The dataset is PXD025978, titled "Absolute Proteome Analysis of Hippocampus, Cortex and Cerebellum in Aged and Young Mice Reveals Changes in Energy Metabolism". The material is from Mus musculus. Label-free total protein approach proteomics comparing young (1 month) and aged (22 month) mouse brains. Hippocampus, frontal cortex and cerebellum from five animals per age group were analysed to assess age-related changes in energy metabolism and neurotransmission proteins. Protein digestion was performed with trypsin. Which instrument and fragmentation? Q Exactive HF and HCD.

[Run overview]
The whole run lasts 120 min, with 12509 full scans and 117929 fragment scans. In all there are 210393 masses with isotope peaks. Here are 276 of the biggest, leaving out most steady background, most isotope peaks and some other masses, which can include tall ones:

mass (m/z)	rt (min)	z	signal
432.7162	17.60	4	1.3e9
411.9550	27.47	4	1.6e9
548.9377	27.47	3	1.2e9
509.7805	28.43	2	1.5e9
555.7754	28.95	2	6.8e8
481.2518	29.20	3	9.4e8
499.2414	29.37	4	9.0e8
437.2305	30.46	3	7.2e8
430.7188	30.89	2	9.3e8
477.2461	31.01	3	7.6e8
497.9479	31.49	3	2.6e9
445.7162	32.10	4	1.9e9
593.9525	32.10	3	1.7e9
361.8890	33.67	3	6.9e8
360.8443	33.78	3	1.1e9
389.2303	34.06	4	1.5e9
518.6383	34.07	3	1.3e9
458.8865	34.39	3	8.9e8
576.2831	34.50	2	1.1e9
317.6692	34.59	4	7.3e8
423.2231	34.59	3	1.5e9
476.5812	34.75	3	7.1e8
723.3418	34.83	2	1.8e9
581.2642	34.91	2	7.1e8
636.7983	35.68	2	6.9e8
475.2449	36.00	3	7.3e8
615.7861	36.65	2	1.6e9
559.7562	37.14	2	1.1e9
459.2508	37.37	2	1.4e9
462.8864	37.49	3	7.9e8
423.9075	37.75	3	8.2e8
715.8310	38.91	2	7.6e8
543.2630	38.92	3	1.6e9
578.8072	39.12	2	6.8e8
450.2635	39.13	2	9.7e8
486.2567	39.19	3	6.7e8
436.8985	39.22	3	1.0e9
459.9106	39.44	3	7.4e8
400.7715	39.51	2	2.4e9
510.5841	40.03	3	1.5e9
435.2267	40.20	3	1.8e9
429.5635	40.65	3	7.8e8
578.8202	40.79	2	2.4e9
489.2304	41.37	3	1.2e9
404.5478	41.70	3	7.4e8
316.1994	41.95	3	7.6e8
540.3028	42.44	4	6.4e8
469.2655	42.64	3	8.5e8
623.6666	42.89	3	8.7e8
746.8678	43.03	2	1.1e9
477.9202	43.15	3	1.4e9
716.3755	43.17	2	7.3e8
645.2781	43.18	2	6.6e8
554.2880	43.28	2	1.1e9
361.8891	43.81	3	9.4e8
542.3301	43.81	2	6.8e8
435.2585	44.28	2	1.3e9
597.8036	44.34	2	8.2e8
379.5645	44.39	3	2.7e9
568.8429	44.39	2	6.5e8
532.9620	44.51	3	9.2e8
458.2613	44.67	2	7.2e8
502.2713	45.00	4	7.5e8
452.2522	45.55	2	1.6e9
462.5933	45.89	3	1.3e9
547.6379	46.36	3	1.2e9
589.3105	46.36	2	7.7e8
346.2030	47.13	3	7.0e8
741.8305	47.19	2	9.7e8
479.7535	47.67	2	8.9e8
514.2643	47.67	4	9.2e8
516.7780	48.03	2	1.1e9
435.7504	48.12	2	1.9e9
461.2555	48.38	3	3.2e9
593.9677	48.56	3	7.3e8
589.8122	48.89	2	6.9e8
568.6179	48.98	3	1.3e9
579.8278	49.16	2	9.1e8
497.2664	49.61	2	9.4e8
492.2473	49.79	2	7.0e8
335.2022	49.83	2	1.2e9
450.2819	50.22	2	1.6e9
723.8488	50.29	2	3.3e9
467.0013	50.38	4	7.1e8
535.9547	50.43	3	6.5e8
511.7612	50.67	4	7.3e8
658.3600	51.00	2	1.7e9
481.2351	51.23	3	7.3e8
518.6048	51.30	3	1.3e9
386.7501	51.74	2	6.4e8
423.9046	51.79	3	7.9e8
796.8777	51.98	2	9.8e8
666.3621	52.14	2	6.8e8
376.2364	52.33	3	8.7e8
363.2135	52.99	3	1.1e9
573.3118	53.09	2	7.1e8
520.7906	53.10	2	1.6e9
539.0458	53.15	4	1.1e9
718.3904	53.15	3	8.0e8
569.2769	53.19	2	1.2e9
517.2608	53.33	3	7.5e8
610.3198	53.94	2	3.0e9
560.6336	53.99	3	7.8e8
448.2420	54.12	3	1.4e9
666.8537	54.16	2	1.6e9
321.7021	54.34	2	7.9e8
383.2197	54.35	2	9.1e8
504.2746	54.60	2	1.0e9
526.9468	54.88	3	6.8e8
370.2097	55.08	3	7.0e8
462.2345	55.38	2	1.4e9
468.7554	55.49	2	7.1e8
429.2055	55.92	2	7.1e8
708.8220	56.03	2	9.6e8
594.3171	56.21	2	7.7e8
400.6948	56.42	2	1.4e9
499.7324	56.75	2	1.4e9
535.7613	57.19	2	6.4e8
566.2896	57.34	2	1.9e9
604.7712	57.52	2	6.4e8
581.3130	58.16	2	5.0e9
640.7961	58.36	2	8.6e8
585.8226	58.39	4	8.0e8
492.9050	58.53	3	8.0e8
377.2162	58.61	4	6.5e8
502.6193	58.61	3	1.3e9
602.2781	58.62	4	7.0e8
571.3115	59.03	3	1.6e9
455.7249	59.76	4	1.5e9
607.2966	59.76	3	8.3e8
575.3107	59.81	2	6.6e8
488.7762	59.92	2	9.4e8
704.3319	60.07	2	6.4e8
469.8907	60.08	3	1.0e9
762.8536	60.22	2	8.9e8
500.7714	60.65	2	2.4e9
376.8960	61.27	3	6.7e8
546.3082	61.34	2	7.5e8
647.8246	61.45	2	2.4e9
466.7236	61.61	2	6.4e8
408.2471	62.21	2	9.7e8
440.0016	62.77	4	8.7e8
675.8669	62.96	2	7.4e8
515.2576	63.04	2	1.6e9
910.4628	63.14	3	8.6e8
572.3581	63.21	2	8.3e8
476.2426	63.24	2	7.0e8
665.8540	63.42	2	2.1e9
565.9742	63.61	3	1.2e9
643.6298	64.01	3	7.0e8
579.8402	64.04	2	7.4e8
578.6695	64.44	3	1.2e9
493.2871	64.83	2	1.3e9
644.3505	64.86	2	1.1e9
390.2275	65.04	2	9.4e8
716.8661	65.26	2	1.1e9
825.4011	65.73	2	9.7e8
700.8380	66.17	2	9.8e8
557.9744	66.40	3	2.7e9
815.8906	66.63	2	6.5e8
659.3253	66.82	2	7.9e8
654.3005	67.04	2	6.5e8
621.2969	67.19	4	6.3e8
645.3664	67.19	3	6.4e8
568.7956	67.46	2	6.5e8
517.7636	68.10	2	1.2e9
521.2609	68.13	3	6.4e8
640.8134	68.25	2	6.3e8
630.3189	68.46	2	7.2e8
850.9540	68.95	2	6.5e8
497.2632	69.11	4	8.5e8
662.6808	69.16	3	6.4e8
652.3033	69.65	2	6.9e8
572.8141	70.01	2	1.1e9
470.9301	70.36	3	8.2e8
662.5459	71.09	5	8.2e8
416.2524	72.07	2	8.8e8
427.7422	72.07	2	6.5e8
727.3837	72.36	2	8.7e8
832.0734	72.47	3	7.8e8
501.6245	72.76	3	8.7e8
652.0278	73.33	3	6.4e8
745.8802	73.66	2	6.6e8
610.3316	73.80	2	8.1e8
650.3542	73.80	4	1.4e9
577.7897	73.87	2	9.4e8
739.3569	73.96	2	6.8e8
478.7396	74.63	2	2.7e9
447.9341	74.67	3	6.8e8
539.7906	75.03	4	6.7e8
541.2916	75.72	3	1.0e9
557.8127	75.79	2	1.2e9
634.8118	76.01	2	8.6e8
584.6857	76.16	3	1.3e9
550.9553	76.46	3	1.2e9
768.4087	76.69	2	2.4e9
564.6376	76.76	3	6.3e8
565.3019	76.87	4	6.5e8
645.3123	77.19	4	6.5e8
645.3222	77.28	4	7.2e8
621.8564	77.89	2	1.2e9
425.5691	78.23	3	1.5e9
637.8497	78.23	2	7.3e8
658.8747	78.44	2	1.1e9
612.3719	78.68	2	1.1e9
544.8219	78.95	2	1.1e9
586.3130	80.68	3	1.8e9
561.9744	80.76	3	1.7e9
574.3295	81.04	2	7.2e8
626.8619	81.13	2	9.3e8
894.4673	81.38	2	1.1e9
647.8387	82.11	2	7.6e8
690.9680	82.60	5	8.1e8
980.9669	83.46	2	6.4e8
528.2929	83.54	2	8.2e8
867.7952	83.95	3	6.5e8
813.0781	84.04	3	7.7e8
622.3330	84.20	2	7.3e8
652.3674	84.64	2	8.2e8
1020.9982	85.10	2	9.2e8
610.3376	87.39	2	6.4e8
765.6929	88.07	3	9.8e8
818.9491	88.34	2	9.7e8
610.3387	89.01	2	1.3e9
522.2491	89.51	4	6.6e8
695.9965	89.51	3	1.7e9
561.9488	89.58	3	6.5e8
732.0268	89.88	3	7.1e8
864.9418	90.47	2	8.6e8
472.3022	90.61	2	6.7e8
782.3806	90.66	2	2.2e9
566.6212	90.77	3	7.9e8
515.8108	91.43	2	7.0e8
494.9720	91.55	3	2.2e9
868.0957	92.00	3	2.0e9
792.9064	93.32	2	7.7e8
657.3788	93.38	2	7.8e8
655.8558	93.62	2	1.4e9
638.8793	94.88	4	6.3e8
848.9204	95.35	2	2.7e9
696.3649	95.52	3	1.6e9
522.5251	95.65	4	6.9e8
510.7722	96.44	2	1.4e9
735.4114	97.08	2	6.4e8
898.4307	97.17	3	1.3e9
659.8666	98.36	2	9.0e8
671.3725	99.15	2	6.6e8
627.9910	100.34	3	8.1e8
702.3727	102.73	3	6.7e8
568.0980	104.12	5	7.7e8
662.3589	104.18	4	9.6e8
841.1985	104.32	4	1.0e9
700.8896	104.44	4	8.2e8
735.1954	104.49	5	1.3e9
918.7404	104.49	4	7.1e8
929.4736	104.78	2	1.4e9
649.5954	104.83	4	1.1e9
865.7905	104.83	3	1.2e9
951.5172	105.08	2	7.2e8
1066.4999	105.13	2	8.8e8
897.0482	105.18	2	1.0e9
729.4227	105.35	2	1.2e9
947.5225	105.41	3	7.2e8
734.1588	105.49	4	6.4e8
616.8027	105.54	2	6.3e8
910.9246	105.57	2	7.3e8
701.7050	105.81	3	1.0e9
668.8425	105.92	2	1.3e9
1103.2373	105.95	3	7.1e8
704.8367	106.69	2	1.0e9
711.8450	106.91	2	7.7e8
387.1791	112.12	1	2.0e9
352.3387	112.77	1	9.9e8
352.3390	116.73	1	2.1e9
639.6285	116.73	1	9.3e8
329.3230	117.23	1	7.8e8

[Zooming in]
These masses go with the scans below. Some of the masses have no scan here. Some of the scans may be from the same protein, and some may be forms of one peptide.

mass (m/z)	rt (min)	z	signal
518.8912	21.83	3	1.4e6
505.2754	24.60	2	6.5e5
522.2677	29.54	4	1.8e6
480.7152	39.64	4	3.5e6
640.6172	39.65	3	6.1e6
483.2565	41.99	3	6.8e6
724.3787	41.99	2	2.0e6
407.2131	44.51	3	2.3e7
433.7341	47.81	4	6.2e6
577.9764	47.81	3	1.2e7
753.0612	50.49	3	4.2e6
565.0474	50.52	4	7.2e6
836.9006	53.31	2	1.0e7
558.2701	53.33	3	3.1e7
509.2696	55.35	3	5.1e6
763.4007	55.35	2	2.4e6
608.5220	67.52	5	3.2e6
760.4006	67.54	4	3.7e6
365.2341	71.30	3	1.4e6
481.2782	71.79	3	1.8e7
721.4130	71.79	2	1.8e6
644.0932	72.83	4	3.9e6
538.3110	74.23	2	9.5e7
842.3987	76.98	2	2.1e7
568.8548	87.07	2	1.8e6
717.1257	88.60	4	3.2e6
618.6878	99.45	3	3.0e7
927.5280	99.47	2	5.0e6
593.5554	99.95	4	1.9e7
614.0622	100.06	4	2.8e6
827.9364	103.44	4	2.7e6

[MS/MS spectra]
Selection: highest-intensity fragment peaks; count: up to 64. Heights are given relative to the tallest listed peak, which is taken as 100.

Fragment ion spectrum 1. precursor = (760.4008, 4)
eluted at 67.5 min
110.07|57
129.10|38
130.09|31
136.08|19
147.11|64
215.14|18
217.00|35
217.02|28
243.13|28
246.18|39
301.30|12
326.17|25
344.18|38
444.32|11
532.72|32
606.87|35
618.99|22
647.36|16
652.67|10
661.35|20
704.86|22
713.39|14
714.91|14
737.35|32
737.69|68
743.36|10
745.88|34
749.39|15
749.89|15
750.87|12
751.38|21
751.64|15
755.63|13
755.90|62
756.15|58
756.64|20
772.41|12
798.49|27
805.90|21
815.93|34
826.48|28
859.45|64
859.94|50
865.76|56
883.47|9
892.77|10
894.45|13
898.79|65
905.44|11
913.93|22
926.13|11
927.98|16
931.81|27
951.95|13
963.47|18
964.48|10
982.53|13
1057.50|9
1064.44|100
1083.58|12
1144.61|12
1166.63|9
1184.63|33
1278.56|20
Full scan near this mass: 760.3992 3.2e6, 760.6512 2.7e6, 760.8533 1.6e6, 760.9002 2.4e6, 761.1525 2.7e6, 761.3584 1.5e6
Peaks accounted for:
110.07 imm. H
129.10 y1-H2O
130.09 y1-NH3
136.08 imm. Y
147.11 y1
246.18 y2
326.17 internal EVP
444.32 y4
606.87 y11²⁺
618.99 y17³⁺
652.67 y18³⁺
661.35 b11²⁺
704.86 b12²⁺
714.91 y13²⁺
755.90 prec-H2O⁴⁺
756.15 prec-NH3⁴⁺
772.41 y14²⁺
805.90 b14²⁺
815.93 y15²⁺
859.45 y16²⁺
865.76 b23³⁺
883.47 b7
898.79 b24³⁺
913.93 b16²⁺
927.98 y17²⁺
931.81 b25³⁺
963.47 b17²⁺
982.53 b8
1083.58 b9
1166.63 b10-H2O
1184.63 b10
Potential peptides:
#1 YYLRVSTVTTHSSDSEVPSRVTEVVVK | 99%
Protein: Clusterin (Clu, Q06890)

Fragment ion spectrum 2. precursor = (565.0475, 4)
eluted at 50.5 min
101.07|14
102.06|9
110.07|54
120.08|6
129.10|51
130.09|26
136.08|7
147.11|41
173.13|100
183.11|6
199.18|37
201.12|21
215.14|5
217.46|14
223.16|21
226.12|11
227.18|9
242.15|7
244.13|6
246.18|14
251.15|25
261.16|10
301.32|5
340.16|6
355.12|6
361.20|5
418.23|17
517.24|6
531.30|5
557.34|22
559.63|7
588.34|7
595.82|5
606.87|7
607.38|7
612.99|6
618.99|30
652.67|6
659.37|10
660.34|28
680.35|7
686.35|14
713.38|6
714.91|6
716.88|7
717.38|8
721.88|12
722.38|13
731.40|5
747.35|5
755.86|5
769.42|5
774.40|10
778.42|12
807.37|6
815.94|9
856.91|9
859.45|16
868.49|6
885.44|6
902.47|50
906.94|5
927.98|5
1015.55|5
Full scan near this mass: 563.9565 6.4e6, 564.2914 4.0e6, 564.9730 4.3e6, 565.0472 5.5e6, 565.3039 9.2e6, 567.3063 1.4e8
Relative to scan 1, this peptide measures about 781.41 Da lighter. Shared peaks include that scan's y2, y11²⁺, y13²⁺, y15²⁺, y16²⁺, y17²⁺, y17³⁺ and y18³⁺.
Peaks accounted for:
102.06 imm. E
110.07 imm. H
129.10 y1-H2O
130.09 y1-NH3
147.11 y1
173.13 y3²⁺
183.11 b2-H2O
201.12 b2
246.18 y2
340.16 internal TTH
557.34 y10²⁺
606.87 y11²⁺
607.38 y11²⁺ M+1
618.99 y17³⁺
652.67 y18³⁺
686.35 y19³⁺
714.91 y13²⁺
815.94 y15²⁺
859.45 y16²⁺
927.98 y17²⁺
Potential peptides:
#1 TVTTHSSDSEVPSRVTEVVVK | 99%
Protein: Clusterin (Clu, Q06890)

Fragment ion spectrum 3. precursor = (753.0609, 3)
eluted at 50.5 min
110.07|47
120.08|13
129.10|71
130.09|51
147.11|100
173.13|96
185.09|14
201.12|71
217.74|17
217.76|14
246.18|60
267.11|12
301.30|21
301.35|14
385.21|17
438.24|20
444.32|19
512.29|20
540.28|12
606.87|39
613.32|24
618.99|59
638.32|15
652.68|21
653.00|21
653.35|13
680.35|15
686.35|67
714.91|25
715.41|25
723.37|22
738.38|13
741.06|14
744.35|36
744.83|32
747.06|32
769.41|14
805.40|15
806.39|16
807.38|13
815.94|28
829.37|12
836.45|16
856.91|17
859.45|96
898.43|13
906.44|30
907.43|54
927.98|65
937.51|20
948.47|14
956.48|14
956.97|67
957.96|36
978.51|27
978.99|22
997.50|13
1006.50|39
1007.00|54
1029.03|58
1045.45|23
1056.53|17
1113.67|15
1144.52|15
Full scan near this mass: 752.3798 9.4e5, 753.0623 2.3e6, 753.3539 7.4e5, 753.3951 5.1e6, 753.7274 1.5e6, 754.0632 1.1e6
Same neutral mass as scan 2, in a different charge state and at about the same time. Shared peaks include scan 2's y3²⁺, y11²⁺, y13²⁺, y15²⁺, y16²⁺, y17²⁺, y18³⁺ and y19³⁺.
Peaks accounted for:
110.07 imm. H
129.10 y1-H2O
130.09 y1-NH3
147.11 y1
173.13 y3²⁺
185.09 internal PS
201.12 b2
246.18 y2
385.21 b4-H2O
444.32 y4
512.29 a5
540.28 b5
606.87 y11²⁺
652.68 y18³⁺
686.35 y19³⁺
714.91 y13²⁺
715.41 y13²⁺ M+1
747.06 prec-H2O³⁺
815.94 y15²⁺
829.37 b8
859.45 y16²⁺
898.43 b17-H2O²⁺
907.43 b17²⁺
927.98 y17²⁺
948.47 b18-NH3²⁺
956.97 b18²⁺
978.51 y18²⁺
997.50 b19-H2O²⁺
1006.50 b19²⁺
1007.00 b19²⁺ M+1
1029.03 y19²⁺
1045.45 b10
1113.67 y10
1144.52 b11
Potential peptides:
#1 TVTTHSSDSEVPSRVTEVVVK | 99%
Protein: Clusterin (Clu, Q06890)

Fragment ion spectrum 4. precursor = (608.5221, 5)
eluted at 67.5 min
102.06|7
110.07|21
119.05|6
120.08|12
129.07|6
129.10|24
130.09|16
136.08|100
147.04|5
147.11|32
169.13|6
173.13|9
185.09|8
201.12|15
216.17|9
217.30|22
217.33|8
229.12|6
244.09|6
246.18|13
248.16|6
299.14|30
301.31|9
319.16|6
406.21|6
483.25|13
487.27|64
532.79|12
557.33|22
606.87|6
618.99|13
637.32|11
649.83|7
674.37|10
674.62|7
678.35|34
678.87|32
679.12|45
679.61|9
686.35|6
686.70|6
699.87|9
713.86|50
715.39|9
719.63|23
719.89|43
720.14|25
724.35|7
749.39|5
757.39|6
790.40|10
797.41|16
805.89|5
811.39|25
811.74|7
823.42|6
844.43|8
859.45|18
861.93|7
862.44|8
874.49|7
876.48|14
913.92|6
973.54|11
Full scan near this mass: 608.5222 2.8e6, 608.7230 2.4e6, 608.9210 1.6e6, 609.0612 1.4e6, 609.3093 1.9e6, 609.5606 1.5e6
Same neutral mass as scan 1, at another charge and at about the same time. Recurring here: that scan's b14²⁺, b16²⁺, y1, y2, y11²⁺, y16²⁺ and y17³⁺.
Peaks accounted for:
102.06 imm. E
110.07 imm. H
129.10 y1-H2O
130.09 y1-NH3
136.08 imm. Y
147.11 y1
173.13 y3²⁺
246.18 y2
299.14 a2
483.25 b8-NH3²⁺
557.33 y10²⁺
606.87 y11²⁺
618.99 y17³⁺
686.35 y19³⁺
805.89 b14²⁺
859.45 y16²⁺
913.92 b16²⁺
Potential peptides:
#1 YYLRVSTVTTHSSDSEVPSRVTEVVVK | 90%
Protein: Clusterin (Clu, Q06890)

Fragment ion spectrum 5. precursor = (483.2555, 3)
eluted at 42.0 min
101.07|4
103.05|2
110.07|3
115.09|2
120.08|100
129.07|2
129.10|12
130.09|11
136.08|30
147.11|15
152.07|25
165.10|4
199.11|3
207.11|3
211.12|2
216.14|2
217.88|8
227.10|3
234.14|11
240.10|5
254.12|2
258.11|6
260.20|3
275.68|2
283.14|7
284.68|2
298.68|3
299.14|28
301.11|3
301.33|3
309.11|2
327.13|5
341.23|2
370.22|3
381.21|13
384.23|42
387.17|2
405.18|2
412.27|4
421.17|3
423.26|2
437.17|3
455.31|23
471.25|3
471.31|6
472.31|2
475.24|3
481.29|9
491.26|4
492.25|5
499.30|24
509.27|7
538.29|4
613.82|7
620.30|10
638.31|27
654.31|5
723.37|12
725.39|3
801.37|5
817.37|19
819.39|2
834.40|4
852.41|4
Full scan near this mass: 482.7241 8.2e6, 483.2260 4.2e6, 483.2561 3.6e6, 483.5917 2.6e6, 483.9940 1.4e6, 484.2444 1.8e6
Peaks accounted for:
101.07 imm. Q
129.10 y1-H2O
130.09 y1-NH3
136.08 imm. Y
147.11 y1
211.12 b2-NH3
260.20 y2
298.68 b6²⁺
301.11 internal GQD
341.23 b3
412.27 b4
423.26 y3
475.24 y8²⁺
481.29 b5-H2O
499.30 b5
538.29 y4
723.37 y6
725.39 b7
834.40 y7-H2O
852.41 y7
Potential peptides:
#1 ARIASPEGQDYLK | 99%
Protein: RNA-splicing ligase RtcB homolog (Rtcb, Q99LF4)

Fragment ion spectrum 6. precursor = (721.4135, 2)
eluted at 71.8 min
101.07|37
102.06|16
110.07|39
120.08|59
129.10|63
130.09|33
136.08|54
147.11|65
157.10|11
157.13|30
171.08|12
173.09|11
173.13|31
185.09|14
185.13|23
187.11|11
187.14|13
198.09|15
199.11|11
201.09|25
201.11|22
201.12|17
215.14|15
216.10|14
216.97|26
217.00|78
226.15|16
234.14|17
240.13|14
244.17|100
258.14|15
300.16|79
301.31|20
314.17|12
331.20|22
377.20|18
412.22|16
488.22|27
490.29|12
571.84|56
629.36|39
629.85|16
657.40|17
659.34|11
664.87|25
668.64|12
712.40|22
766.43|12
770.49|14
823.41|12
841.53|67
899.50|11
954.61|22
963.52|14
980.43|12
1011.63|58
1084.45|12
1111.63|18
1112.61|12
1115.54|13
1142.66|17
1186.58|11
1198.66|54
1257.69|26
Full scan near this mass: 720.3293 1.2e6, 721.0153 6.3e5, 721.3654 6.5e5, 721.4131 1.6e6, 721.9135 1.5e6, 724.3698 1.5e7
Peaks accounted for:
129.10 y1-H2O
130.09 y1-NH3
147.11 y1
157.10 internal SP-CO
157.13 a2
185.09 internal SP
185.13 b2
226.15 y2-H2O
240.13 internal VAS-H2O
244.17 y2
258.14 internal VAS
300.16 b3
314.17 y3-NH3
331.20 y3
488.22 b5
571.84 y11²⁺
629.36 y12²⁺
657.40 y6
664.87 y13²⁺
712.40 prec-H2O²⁺
770.49 y7
841.53 y8
954.61 y9
1011.63 y10
1111.63 b11
1142.66 y11
1198.66 b12
1257.69 y12
Potential peptides:
#1 LADMGIAIRVASPK | 99%
Protein: RNA-splicing ligase RtcB homolog (Rtcb, Q99LF4)

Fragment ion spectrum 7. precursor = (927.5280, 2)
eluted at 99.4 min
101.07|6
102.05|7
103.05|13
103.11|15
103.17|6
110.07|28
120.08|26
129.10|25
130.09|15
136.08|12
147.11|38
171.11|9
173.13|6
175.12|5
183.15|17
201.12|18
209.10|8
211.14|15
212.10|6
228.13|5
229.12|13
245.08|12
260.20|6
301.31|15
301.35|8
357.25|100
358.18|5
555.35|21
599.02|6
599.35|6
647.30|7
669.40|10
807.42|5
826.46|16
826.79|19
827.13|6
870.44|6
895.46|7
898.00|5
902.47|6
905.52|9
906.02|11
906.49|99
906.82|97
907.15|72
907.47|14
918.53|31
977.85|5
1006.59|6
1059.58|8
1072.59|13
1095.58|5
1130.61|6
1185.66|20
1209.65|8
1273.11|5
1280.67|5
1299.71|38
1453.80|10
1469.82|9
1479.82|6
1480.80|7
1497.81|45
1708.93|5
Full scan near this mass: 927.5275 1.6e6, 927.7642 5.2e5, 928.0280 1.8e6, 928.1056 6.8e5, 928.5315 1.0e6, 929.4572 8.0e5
Peaks accounted for:
102.05 a1
120.08 imm. F
129.10 y1-H2O
130.09 y1-NH3
147.11 y1
201.12 a2
229.12 b2
260.20 y2
357.25 y3
358.18 b3-H2O
555.35 y5
647.30 b6
669.40 y6
902.47 b8
918.53 prec-H2O²⁺
1072.59 b10
1185.66 b11
1299.71 b12
1469.82 a14
1497.81 b14
Potential peptides:
#1 EVFAEAVRAVLNPTPIK | 98%
Protein: Rho-related GTP-binding protein RhoG (Rhog, P84096)

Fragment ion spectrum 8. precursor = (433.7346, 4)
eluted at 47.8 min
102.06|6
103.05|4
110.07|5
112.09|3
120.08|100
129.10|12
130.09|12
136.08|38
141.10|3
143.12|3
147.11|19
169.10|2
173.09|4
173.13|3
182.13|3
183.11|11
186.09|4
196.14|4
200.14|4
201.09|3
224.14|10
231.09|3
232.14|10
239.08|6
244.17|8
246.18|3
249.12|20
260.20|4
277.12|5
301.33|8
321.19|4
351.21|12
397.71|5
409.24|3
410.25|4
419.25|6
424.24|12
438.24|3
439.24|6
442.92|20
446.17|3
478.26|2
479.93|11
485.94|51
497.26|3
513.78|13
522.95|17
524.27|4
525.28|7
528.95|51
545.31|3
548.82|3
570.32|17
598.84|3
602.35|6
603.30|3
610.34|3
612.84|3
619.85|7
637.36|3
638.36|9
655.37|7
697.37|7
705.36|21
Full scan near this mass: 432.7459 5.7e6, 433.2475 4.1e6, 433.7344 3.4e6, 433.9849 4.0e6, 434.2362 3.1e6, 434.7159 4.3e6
Peaks accounted for:
102.06 imm. E
112.09 imm. R-NH3
120.08 imm. F
173.09 internal EA-CO
201.09 internal EA
232.14 y2
249.12 a2
277.12 b2
351.21 y6²⁺
419.25 y11³⁺
442.92 y12³⁺
478.26 y8-NH3²⁺
485.94 y13³⁺
513.78 y9-NH3²⁺
528.95 y14³⁺
545.31 y5
570.32 y10-NH3²⁺
619.85 y11-NH3²⁺
655.37 y12-NH3²⁺
Potential peptides:
#1 FEEAVIARDRALEGR | 55%
#2 TVQQLRSNIREMEK | 10%
Protein: Trafficking protein particle complex subunit 5 (Trappc5, Q9CQA1), if the peptide is right

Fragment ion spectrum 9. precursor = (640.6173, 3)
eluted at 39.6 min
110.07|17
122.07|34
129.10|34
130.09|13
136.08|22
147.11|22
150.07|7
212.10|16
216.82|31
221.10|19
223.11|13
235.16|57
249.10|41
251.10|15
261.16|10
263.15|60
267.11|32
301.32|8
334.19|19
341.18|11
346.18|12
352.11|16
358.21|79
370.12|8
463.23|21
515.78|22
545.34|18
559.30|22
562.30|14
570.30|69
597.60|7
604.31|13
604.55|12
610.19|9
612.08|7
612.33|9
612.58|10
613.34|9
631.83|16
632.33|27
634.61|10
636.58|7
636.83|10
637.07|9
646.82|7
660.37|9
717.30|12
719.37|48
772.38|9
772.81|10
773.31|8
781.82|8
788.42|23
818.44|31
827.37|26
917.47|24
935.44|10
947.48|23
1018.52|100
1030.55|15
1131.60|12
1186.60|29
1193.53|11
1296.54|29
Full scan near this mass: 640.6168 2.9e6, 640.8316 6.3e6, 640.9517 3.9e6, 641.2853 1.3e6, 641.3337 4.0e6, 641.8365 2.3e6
Peaks accounted for:
110.07 imm. H
129.10 y1-H2O
130.09 y1-NH3
136.08 imm. Y
147.11 y1
249.10 b2-H2O
261.16 y2
267.11 b2
341.18 y3-NH3
352.11 b3-H2O
358.21 y3
370.12 b3
597.60 y15³⁺
610.19 b5-H2O
634.61 prec-H2O³⁺
646.82 y11²⁺
772.81 b13-H2O²⁺
773.31 b13-NH3²⁺
781.82 b13²⁺
827.37 y14²⁺
Potential peptides:
#1 EHCEEYGRMLQADPNK | 90%
Protein: RNA-splicing ligase RtcB homolog (Rtcb, Q99LF4)

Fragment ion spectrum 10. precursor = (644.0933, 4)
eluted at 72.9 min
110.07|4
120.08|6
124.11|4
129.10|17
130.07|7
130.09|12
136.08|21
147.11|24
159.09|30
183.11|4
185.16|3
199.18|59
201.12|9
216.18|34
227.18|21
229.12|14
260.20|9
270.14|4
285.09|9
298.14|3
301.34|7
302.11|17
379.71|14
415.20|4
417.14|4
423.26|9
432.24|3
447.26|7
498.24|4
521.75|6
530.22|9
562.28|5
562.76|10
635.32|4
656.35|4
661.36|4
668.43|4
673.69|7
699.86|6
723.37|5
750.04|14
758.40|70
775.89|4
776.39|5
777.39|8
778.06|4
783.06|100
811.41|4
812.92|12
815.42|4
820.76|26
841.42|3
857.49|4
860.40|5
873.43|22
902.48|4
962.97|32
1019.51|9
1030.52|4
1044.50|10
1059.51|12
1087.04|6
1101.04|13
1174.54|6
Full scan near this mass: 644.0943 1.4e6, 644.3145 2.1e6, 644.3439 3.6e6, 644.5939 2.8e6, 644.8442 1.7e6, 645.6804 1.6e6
Relative to scan 5, the neutral mass is about 1125.60 Da heavier. Shared peaks include that scan's y1, y2, y3 and y6.
Peaks accounted for:
129.10 y1-H2O
130.09 y1-NH3
136.08 imm. Y
147.11 y1
199.18 a2
227.18 b2
260.20 y2
423.26 y3
673.69 y18³⁺
723.37 y6
750.04 y20³⁺
775.89 y14²⁺
776.39 y14²⁺ M+1
783.06 y21³⁺
820.76 y22³⁺
Potential peptides:
#1 IIVNDRQLACARIASPEGQDYLK | 90%
Protein: RNA-splicing ligase RtcB homolog (Rtcb, Q99LF4)
Probably co-isolated: LDWDPVDSGGVK (2+, m/z 644.31): b2 229.12, b3 415.20, y5 447.26, b4 530.22, y6 562.28, y7 661.36, y8 758.40, y9 873.43, y10 1059.51, y11 1174.54

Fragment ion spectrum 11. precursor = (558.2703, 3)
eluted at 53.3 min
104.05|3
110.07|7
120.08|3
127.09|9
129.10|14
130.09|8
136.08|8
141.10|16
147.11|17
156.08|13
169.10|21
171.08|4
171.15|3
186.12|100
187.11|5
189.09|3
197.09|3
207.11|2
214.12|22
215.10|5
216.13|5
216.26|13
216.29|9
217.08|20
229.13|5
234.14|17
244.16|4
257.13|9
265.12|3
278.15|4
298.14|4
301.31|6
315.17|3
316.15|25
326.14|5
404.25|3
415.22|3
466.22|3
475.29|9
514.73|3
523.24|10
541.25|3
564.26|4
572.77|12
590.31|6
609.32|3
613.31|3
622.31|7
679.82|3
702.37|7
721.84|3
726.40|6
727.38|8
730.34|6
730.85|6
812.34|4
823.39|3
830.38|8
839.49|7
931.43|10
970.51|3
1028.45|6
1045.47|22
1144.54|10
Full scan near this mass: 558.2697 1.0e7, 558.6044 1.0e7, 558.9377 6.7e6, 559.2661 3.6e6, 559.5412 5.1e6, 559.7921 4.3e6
Peaks accounted for:
110.07 imm. H
129.10 y1-H2O
130.09 y1-NH3
147.11 y1
186.12 a2
187.11 internal DV-CO
189.09 internal TD-CO
197.09 b2-NH3
214.12 b2
215.10 internal DV
216.13 y2-H2O
217.08 internal TD
234.14 y2
298.14 b3-NH3
315.17 b3
316.15 internal VTD
404.25 y4
415.22 internal VTDV
475.29 y5
514.73 y10-NH3²⁺
523.24 y10²⁺
564.26 y11-NH3²⁺
572.77 y11²⁺
590.31 y6
613.31 y12-H2O²⁺
622.31 y12²⁺
679.82 y13²⁺
721.84 y14-NH3²⁺
727.38 y7
830.38 y8
931.43 y9
1028.45 y10-NH3
1045.47 y10
1144.54 y11
Potential peptides:
#1 NVTDVVNTCHDAGISK | 99%
Protein: RNA-splicing ligase RtcB homolog (Rtcb, Q99LF4)

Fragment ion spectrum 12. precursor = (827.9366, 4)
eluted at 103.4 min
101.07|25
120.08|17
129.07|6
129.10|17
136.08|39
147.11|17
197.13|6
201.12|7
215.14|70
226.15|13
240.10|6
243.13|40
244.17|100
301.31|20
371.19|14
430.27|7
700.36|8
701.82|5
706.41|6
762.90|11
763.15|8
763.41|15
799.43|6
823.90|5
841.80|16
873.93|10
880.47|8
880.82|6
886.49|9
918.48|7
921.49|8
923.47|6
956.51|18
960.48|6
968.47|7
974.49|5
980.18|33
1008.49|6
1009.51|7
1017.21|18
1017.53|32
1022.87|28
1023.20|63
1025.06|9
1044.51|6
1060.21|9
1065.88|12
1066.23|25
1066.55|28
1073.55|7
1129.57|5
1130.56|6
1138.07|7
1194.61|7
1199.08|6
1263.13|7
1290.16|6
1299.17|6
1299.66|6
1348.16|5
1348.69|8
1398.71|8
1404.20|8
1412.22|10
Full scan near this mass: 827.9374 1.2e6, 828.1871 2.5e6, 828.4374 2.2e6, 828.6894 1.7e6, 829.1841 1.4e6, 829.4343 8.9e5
Peaks accounted for:
101.07 imm. Q
120.08 imm. F
129.10 y1-H2O
136.08 imm. Y
147.11 y1
197.13 internal VP
201.12 internal IS
215.14 a2
226.15 y2-H2O
243.13 b2
244.17 y2
371.19 b3
430.27 y4
706.41 y6
841.80 y21³⁺
886.49 y15²⁺
918.48 y23³⁺
921.49 y8
956.51 y24³⁺
960.48 b24³⁺
968.47 b16²⁺
980.18 y25³⁺
1022.87 y26³⁺
1023.20 y26³⁺ M+1
1065.88 y27³⁺
1129.57 b19-NH3²⁺
1138.07 b19²⁺
1194.61 b20²⁺
Potential peptides:
#1 LEQANDDARTFYIIEREPLINTYISVPK | 99%
Protein: Trafficking protein particle complex subunit 5 (Trappc5, Q9CQA1)

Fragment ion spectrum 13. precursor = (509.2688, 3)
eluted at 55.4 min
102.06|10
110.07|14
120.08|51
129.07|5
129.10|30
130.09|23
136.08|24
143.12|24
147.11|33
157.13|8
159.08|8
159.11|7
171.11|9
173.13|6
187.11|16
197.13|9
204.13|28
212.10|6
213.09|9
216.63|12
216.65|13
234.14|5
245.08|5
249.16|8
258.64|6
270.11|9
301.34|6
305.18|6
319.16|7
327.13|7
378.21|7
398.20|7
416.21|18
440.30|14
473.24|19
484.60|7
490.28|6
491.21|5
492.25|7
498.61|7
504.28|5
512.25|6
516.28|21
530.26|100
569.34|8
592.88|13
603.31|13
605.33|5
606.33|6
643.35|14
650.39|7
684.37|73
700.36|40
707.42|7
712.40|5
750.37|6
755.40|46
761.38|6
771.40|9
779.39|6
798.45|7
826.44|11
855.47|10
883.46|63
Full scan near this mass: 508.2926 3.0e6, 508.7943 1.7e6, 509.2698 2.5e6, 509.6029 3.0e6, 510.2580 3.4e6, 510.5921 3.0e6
Peaks accounted for:
102.06 imm. E
129.07 internal AG
129.10 y1-H2O
130.09 y1-NH3
143.12 internal LG-CO
147.11 y1
171.11 internal LG
187.11 y2-NH3
204.13 y2
212.10 internal GGP
213.09 internal PD
245.08 internal ED
270.11 internal GPD
319.16 y3
327.13 internal GGPD
378.21 b7²⁺
398.20 y4-H2O
416.21 y4
440.30 b4
473.24 y5
512.25 y6-H2O
530.26 y6
569.34 b5
643.35 y7
684.37 b6
700.36 y8
755.40 b7
771.40 y9
798.45 a8
826.44 b8
855.47 a9
883.46 b9
Potential peptides:
#1 RLGIEDAAGLGGPDGK | 99%
Protein: Voltage-gated potassium channel KCNC2 (Kcnc2, Q14B80)

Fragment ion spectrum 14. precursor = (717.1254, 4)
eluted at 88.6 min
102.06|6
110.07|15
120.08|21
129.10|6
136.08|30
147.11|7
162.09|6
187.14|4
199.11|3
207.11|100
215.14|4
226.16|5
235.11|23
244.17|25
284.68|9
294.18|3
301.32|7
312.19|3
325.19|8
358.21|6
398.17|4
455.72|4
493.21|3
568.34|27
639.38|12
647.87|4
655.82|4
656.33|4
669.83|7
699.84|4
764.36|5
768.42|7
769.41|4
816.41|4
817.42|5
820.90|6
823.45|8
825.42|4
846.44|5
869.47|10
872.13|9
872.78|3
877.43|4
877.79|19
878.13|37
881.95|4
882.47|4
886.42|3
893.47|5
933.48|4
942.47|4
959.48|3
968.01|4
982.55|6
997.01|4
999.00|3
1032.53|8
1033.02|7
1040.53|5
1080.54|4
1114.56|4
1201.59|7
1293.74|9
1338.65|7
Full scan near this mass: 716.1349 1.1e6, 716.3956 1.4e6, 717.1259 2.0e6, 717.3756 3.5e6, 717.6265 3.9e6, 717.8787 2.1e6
Peaks accounted for:
102.06 imm. E
110.07 imm. H
120.08 imm. F
129.10 y1-H2O
136.08 imm. Y
147.11 y1
187.14 internal TL-CO
199.11 internal PT
207.11 a2
215.14 internal TL
226.16 y2-H2O
235.11 b2
244.17 y2
284.68 y5²⁺
294.18 internal PTL-H2O
312.19 internal PTL
325.19 internal PLN
358.21 y3
398.17 b3
455.72 b7²⁺
493.21 internal PEEH
568.34 y5
639.38 y6
768.42 y7
823.45 y22³⁺
869.47 y8
877.79 y23³⁺
878.13 y23³⁺ M+1
893.47 y16²⁺
942.47 b16²⁺
982.55 y9
999.00 b17²⁺
1040.53 b18-H2O²⁺
1080.54 b9
1293.74 y12
Potential peptides:
#1 SFYNELRVAPEEHPTLLTEAPLNPK | 99%
Protein: Actin, aortic smooth muscle (Acta2, P62737) (or a close relative)

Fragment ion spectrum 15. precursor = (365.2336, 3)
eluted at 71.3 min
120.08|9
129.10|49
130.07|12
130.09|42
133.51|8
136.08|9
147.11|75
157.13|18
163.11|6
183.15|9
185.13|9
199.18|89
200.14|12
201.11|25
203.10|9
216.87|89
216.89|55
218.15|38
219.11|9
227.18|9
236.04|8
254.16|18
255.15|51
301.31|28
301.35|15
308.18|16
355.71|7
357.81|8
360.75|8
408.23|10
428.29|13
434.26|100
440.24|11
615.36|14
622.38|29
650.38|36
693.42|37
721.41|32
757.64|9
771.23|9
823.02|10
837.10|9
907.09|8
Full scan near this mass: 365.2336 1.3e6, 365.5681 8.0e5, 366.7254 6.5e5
Peaks accounted for: no assignments
Potential peptides: no reliable match

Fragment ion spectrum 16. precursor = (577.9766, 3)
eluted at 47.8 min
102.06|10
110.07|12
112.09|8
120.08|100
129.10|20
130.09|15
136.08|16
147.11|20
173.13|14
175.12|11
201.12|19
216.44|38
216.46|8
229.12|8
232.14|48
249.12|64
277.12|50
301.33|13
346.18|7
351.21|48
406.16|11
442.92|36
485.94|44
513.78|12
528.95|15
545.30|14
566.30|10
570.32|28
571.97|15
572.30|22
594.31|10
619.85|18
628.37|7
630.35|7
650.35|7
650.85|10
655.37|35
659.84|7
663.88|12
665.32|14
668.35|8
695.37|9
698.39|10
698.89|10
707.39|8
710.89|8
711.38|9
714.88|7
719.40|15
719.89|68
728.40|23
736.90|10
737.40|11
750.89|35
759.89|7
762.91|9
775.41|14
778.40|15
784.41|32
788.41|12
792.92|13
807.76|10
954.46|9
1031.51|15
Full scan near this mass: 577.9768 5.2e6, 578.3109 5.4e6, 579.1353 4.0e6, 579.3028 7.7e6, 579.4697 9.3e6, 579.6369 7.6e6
Peaks accounted for:
102.06 imm. E
112.09 imm. R-NH3
120.08 imm. F
175.12 y1
232.14 y2
249.12 a2
277.12 b2
351.21 y6²⁺
406.16 b3
442.92 y12³⁺
485.94 y13³⁺
513.78 y9-NH3²⁺
528.95 y14³⁺
545.30 y5
570.32 y10-NH3²⁺
571.97 prec-H2O³⁺
572.30 prec-NH3³⁺
594.31 b10²⁺
619.85 y11-NH3²⁺
628.37 y11²⁺
655.37 y12-NH3²⁺
663.88 y12²⁺
719.40 y13-H2O²⁺
719.89 y13-NH3²⁺
728.40 y13²⁺
750.89 b13²⁺
784.41 y14-NH3²⁺
792.92 y14²⁺
1031.51 b9
Potential peptides:
#1 FEEAVIARDRALEGR | 99%
Protein: Trafficking protein particle complex subunit 5 (Trappc5, Q9CQA1)

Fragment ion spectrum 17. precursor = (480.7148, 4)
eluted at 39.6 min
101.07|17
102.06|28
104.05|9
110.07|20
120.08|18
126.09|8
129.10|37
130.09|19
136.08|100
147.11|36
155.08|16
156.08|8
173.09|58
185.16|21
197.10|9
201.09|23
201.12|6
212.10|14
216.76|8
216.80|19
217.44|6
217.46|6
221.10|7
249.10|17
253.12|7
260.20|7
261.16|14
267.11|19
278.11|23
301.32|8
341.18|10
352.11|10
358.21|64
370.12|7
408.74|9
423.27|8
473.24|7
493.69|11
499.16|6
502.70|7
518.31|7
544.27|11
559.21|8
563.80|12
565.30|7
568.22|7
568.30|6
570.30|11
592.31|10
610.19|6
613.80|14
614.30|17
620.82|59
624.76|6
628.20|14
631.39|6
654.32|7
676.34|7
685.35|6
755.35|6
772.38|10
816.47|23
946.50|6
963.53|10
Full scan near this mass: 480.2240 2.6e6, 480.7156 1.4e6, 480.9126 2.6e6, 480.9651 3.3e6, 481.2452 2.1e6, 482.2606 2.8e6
The same neutral mass as scan 9, at another charge and at about the same time. The peaks in common include scan 9's b2, b3, y1, y2 and y3.
Peaks accounted for:
101.07 imm. Q
102.06 a1
104.05 imm. M
110.07 imm. H
129.10 y1-H2O
130.09 y1-NH3
136.08 imm. Y
147.11 y1
212.10 internal PN
249.10 b2-H2O
261.16 y2
267.11 b2
341.18 y3-NH3
352.11 b3-H2O
358.21 y3
370.12 b3
473.24 y4
493.69 b8-H2O²⁺
499.16 b4
502.70 b8²⁺
544.27 y5
559.21 b9-H2O²⁺
565.30 y10²⁺
568.22 b9²⁺
610.19 b5-H2O
624.76 b10²⁺
628.20 b5
654.32 y6-H2O
Potential peptides:
#1 EHCEEYGRMLQADPNK | 99%
Protein: RNA-splicing ligase RtcB homolog (Rtcb, Q99LF4)

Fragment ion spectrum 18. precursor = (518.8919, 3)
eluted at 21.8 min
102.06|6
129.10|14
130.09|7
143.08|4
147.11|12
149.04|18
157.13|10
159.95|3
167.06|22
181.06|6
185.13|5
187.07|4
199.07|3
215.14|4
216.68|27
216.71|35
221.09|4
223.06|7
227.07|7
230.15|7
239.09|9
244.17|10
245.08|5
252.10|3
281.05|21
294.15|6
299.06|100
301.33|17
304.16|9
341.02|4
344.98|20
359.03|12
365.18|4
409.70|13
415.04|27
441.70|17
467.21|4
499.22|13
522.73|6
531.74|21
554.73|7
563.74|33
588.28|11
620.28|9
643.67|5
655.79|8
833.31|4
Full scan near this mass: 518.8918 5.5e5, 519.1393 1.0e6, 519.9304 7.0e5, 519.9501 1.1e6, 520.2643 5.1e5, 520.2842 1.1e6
Peaks accounted for:
102.06 a1
129.10 y1-H2O
130.09 y1-NH3
147.11 y1
227.07 b2-H2O
230.15 y2-CH4SO
245.08 b2
294.15 y2
409.70 y7-CH4SO²⁺
441.70 y7²⁺
499.22 y8²⁺
531.74 y9-CH4SO²⁺
554.73 y9-H2O²⁺
563.74 y9²⁺
588.28 y10-CH4SO²⁺
620.28 y10²⁺
655.79 y11²⁺
Potential peptides:
#1 EDALEDTRDSEM[Oxidation]K | 99%
Protein: Clusterin (Clu, Q06890)

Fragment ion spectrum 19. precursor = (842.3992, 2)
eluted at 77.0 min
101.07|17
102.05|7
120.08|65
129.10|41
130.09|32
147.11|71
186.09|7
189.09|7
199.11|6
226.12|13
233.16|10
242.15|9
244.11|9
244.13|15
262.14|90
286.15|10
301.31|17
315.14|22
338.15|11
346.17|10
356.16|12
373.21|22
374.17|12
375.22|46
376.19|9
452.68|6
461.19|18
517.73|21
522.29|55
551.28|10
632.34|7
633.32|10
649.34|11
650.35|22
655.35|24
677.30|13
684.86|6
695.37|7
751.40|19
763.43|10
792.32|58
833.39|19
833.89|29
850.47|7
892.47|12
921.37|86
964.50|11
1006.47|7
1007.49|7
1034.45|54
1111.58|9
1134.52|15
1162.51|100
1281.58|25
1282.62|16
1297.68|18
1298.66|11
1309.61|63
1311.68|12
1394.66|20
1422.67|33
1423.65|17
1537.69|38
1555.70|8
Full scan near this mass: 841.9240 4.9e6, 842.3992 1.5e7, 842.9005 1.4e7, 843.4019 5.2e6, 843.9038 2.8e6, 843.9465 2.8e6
Peaks accounted for:
101.07 imm. Q
102.05 a1
120.08 imm. F
129.10 y1-H2O
130.09 y1-NH3
147.11 y1
242.15 internal LQ
244.13 y2-H2O
262.14 y2
286.15 b2
375.22 y3
376.19 internal FLD
452.68 b7-NH3²⁺
461.19 b7²⁺
517.73 b8²⁺
522.29 y4
632.34 y5-H2O
633.32 y5-NH3
650.35 y5
677.30 b5
763.43 y6
792.32 b6
833.39 prec-H2O²⁺
833.89 prec-NH3²⁺
892.47 y7
921.37 b7
1034.45 b8
1134.52 a9
1162.51 b9
1394.66 a11
1422.67 b11
1537.69 b12
Potential peptides:
#1 [Acetyl]-SRNYNDELQFLDK | 99%
Protein: RNA-splicing ligase RtcB homolog (Rtcb, Q99LF4)
Probably co-isolated: STGGAPTFNVTVTMTAK (2+, m/z 841.93): b2 189.09, b5 374.17, y5 551.28, y7 751.40, y8 850.47, y10 1111.58

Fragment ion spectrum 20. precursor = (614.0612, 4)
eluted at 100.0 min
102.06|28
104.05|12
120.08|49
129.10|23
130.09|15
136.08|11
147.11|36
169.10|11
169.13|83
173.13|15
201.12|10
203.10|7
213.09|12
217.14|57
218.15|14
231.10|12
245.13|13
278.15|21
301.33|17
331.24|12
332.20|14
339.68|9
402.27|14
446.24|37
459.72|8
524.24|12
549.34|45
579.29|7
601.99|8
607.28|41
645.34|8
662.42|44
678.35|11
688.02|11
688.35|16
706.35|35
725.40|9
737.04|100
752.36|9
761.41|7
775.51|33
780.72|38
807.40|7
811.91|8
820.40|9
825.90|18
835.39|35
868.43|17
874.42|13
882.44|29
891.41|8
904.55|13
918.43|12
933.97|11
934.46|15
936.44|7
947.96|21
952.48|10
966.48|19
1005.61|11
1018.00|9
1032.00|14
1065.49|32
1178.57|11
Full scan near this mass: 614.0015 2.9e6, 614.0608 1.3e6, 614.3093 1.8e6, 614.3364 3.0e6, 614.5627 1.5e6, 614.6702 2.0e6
Peaks accounted for:
102.06 imm. E
104.05 imm. M
120.08 imm. F
129.10 y1-H2O
130.09 y1-NH3
147.11 y1
217.14 a2
245.13 b2
278.15 y2
446.24 y4
601.99 y18³⁺
688.02 y20³⁺
688.35 y20³⁺ M+1
737.04 y21³⁺
780.72 y22³⁺
874.42 b17²⁺
947.96 b18²⁺
Potential peptides:
#1 LMFEELRNACRGGGVGGFLPAMK | 90%
Protein: RNA-splicing ligase RtcB homolog (Rtcb, Q99LF4)
Probably co-isolated: ARESYVETELIFALAK (3+, m/z 614.00): y2 218.15, y3 331.24, y4 402.27, y5 549.34, b5 607.28, y6 662.42, b6 706.35, y7 775.51, b7 835.39, y8 904.55, b8 936.44, b9 1065.49, b10 1178.57

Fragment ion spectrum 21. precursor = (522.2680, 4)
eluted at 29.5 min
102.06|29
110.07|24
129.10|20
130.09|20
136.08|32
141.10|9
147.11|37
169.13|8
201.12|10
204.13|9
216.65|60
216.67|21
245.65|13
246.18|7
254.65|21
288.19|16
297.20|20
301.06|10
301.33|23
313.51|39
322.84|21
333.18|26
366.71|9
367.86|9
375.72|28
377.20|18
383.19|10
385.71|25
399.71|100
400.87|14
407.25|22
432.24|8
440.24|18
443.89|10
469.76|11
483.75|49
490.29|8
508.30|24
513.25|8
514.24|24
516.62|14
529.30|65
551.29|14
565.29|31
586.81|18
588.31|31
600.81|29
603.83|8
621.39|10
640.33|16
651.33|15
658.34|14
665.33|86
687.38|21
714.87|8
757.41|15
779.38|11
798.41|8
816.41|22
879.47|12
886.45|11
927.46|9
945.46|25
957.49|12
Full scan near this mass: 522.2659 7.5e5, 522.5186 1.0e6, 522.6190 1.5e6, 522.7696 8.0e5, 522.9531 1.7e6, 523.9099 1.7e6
Peaks accounted for:
102.06 imm. E
110.07 imm. H
129.10 y1-H2O
130.09 y1-NH3
136.08 imm. Y
147.11 y1
322.84 b9³⁺
333.18 y3
377.20 b10³⁺
383.19 internal EPVG
399.71 b7²⁺
400.87 b11³⁺
432.24 y4
443.89 b12³⁺
483.75 b9²⁺
529.30 y5
565.29 b10²⁺
600.81 b11²⁺
640.33 y6-H2O
658.34 y6
665.33 b12²⁺
714.87 b13²⁺
757.41 y7
779.38 b14²⁺
798.41 b7
886.45 y8
957.49 y9
Potential peptides:
#1 FRRGSGHPAYAEVEPVGEK | 99%
Protein: Plexin domain-containing protein 2 (Plxdc2, Q9DC11)
Probably co-isolated: RLHTLEEVNNNVK (3+, m/z 522.62): y2 246.18, b3 407.25, b4 508.30, y5 588.31, b5 621.39, y6 687.38, b7 879.47, y8 945.46

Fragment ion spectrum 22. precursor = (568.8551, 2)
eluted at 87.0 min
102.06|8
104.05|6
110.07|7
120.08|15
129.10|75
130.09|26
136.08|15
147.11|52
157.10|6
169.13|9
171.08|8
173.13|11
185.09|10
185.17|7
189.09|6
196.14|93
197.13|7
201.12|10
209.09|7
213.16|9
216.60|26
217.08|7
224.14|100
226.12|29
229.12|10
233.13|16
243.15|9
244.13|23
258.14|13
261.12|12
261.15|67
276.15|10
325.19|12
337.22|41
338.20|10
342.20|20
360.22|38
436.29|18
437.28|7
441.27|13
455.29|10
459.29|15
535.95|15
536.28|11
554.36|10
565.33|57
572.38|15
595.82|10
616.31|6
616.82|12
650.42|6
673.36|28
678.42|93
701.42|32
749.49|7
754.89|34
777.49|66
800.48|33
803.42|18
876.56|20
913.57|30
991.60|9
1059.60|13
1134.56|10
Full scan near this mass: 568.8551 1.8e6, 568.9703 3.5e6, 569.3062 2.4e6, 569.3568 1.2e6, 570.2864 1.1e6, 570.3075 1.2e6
Peaks accounted for: no assignments
Potential peptides: no reliable match

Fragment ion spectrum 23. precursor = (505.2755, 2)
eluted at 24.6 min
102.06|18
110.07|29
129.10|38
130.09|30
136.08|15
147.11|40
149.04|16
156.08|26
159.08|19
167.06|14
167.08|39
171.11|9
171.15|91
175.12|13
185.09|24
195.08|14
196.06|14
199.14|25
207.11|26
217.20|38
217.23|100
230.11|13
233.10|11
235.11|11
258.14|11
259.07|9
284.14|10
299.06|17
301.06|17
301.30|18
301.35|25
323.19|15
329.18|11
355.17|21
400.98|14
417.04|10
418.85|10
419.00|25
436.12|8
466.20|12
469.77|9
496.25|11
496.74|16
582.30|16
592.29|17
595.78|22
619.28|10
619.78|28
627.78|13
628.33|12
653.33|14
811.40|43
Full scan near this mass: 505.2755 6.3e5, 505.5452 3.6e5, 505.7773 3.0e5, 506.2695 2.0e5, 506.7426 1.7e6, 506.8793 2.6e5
Peaks accounted for: no assignments
Potential peptides: unidentified

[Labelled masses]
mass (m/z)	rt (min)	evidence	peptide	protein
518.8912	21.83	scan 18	EDALEDTRDSEM[Oxidation]K	Clu
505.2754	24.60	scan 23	not assigned	-
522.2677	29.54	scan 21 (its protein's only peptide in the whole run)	FRRGSGHPAYAEVEPVGEK	Plxdc2 (rests on one peptide)
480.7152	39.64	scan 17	EHCEEYGRMLQADPNK	Rtcb
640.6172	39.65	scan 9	EHCEEYGRMLQADPNK	Rtcb
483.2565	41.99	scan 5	ARIASPEGQDYLK	Rtcb
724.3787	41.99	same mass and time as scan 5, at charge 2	ARIASPEGQDYLK	Rtcb
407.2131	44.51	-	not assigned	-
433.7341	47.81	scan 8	FEEAVIARDRALEGR (uncertain)	Trappc5, if the peptide is right
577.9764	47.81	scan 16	FEEAVIARDRALEGR	Trappc5
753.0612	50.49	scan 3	TVTTHSSDSEVPSRVTEVVVK	Clu
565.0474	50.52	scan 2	TVTTHSSDSEVPSRVTEVVVK	Clu
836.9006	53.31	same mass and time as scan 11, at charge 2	NVTDVVNTCHDAGISK	Rtcb
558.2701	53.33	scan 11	NVTDVVNTCHDAGISK	Rtcb
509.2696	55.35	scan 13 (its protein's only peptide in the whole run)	RLGIEDAAGLGGPDGK	Kcnc2 (rests on one peptide)
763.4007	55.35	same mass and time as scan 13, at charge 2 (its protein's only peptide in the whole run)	RLGIEDAAGLGGPDGK	Kcnc2 (rests on one peptide)
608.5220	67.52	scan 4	YYLRVSTVTTHSSDSEVPSRVTEVVVK	Clu
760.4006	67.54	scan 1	YYLRVSTVTTHSSDSEVPSRVTEVVVK	Clu
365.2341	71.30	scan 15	not assigned	-
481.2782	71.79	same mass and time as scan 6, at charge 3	LADMGIAIRVASPK	Rtcb
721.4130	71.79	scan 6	LADMGIAIRVASPK	Rtcb
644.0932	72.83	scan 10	IIVNDRQLACARIASPEGQDYLK	Rtcb
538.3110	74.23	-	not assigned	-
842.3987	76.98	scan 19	[Acetyl]-SRNYNDELQFLDK	Rtcb
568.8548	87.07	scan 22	not assigned	-
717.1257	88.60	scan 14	SFYNELRVAPEEHPTLLTEAPLNPK	Acta2 (or a close relative)
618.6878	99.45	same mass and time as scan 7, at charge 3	EVFAEAVRAVLNPTPIK	Rhog
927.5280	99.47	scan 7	EVFAEAVRAVLNPTPIK	Rhog
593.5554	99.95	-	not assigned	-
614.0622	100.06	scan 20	LMFEELRNACRGGGVGGFLPAMK	Rtcb
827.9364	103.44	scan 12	LEQANDDARTFYIIEREPLINTYISVPK	Trappc5

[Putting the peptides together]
- Scans 1, 2, 3, 4 and 18: 3 peptides of Clusterin (Clu, Q06890). These scans cover residues 81-93 and 381-407 of its 448 residues.
- Scans 5, 6, 9, 10, 11, 17, 19 and 20: 7 peptides of RNA-splicing ligase RtcB homolog (Rtcb, Q99LF4). These scans cover residues 2-14, 45-67, 191-206, 286-308, 452-465 and 477-492 of its 505 residues.
- Scans 12 and 16: 2 peptides of Trafficking protein particle complex subunit 5 (Trappc5, Q9CQA1). These scans cover residues 105-132 and 174-188 of its 188 residues. Scan 8 may belong here too.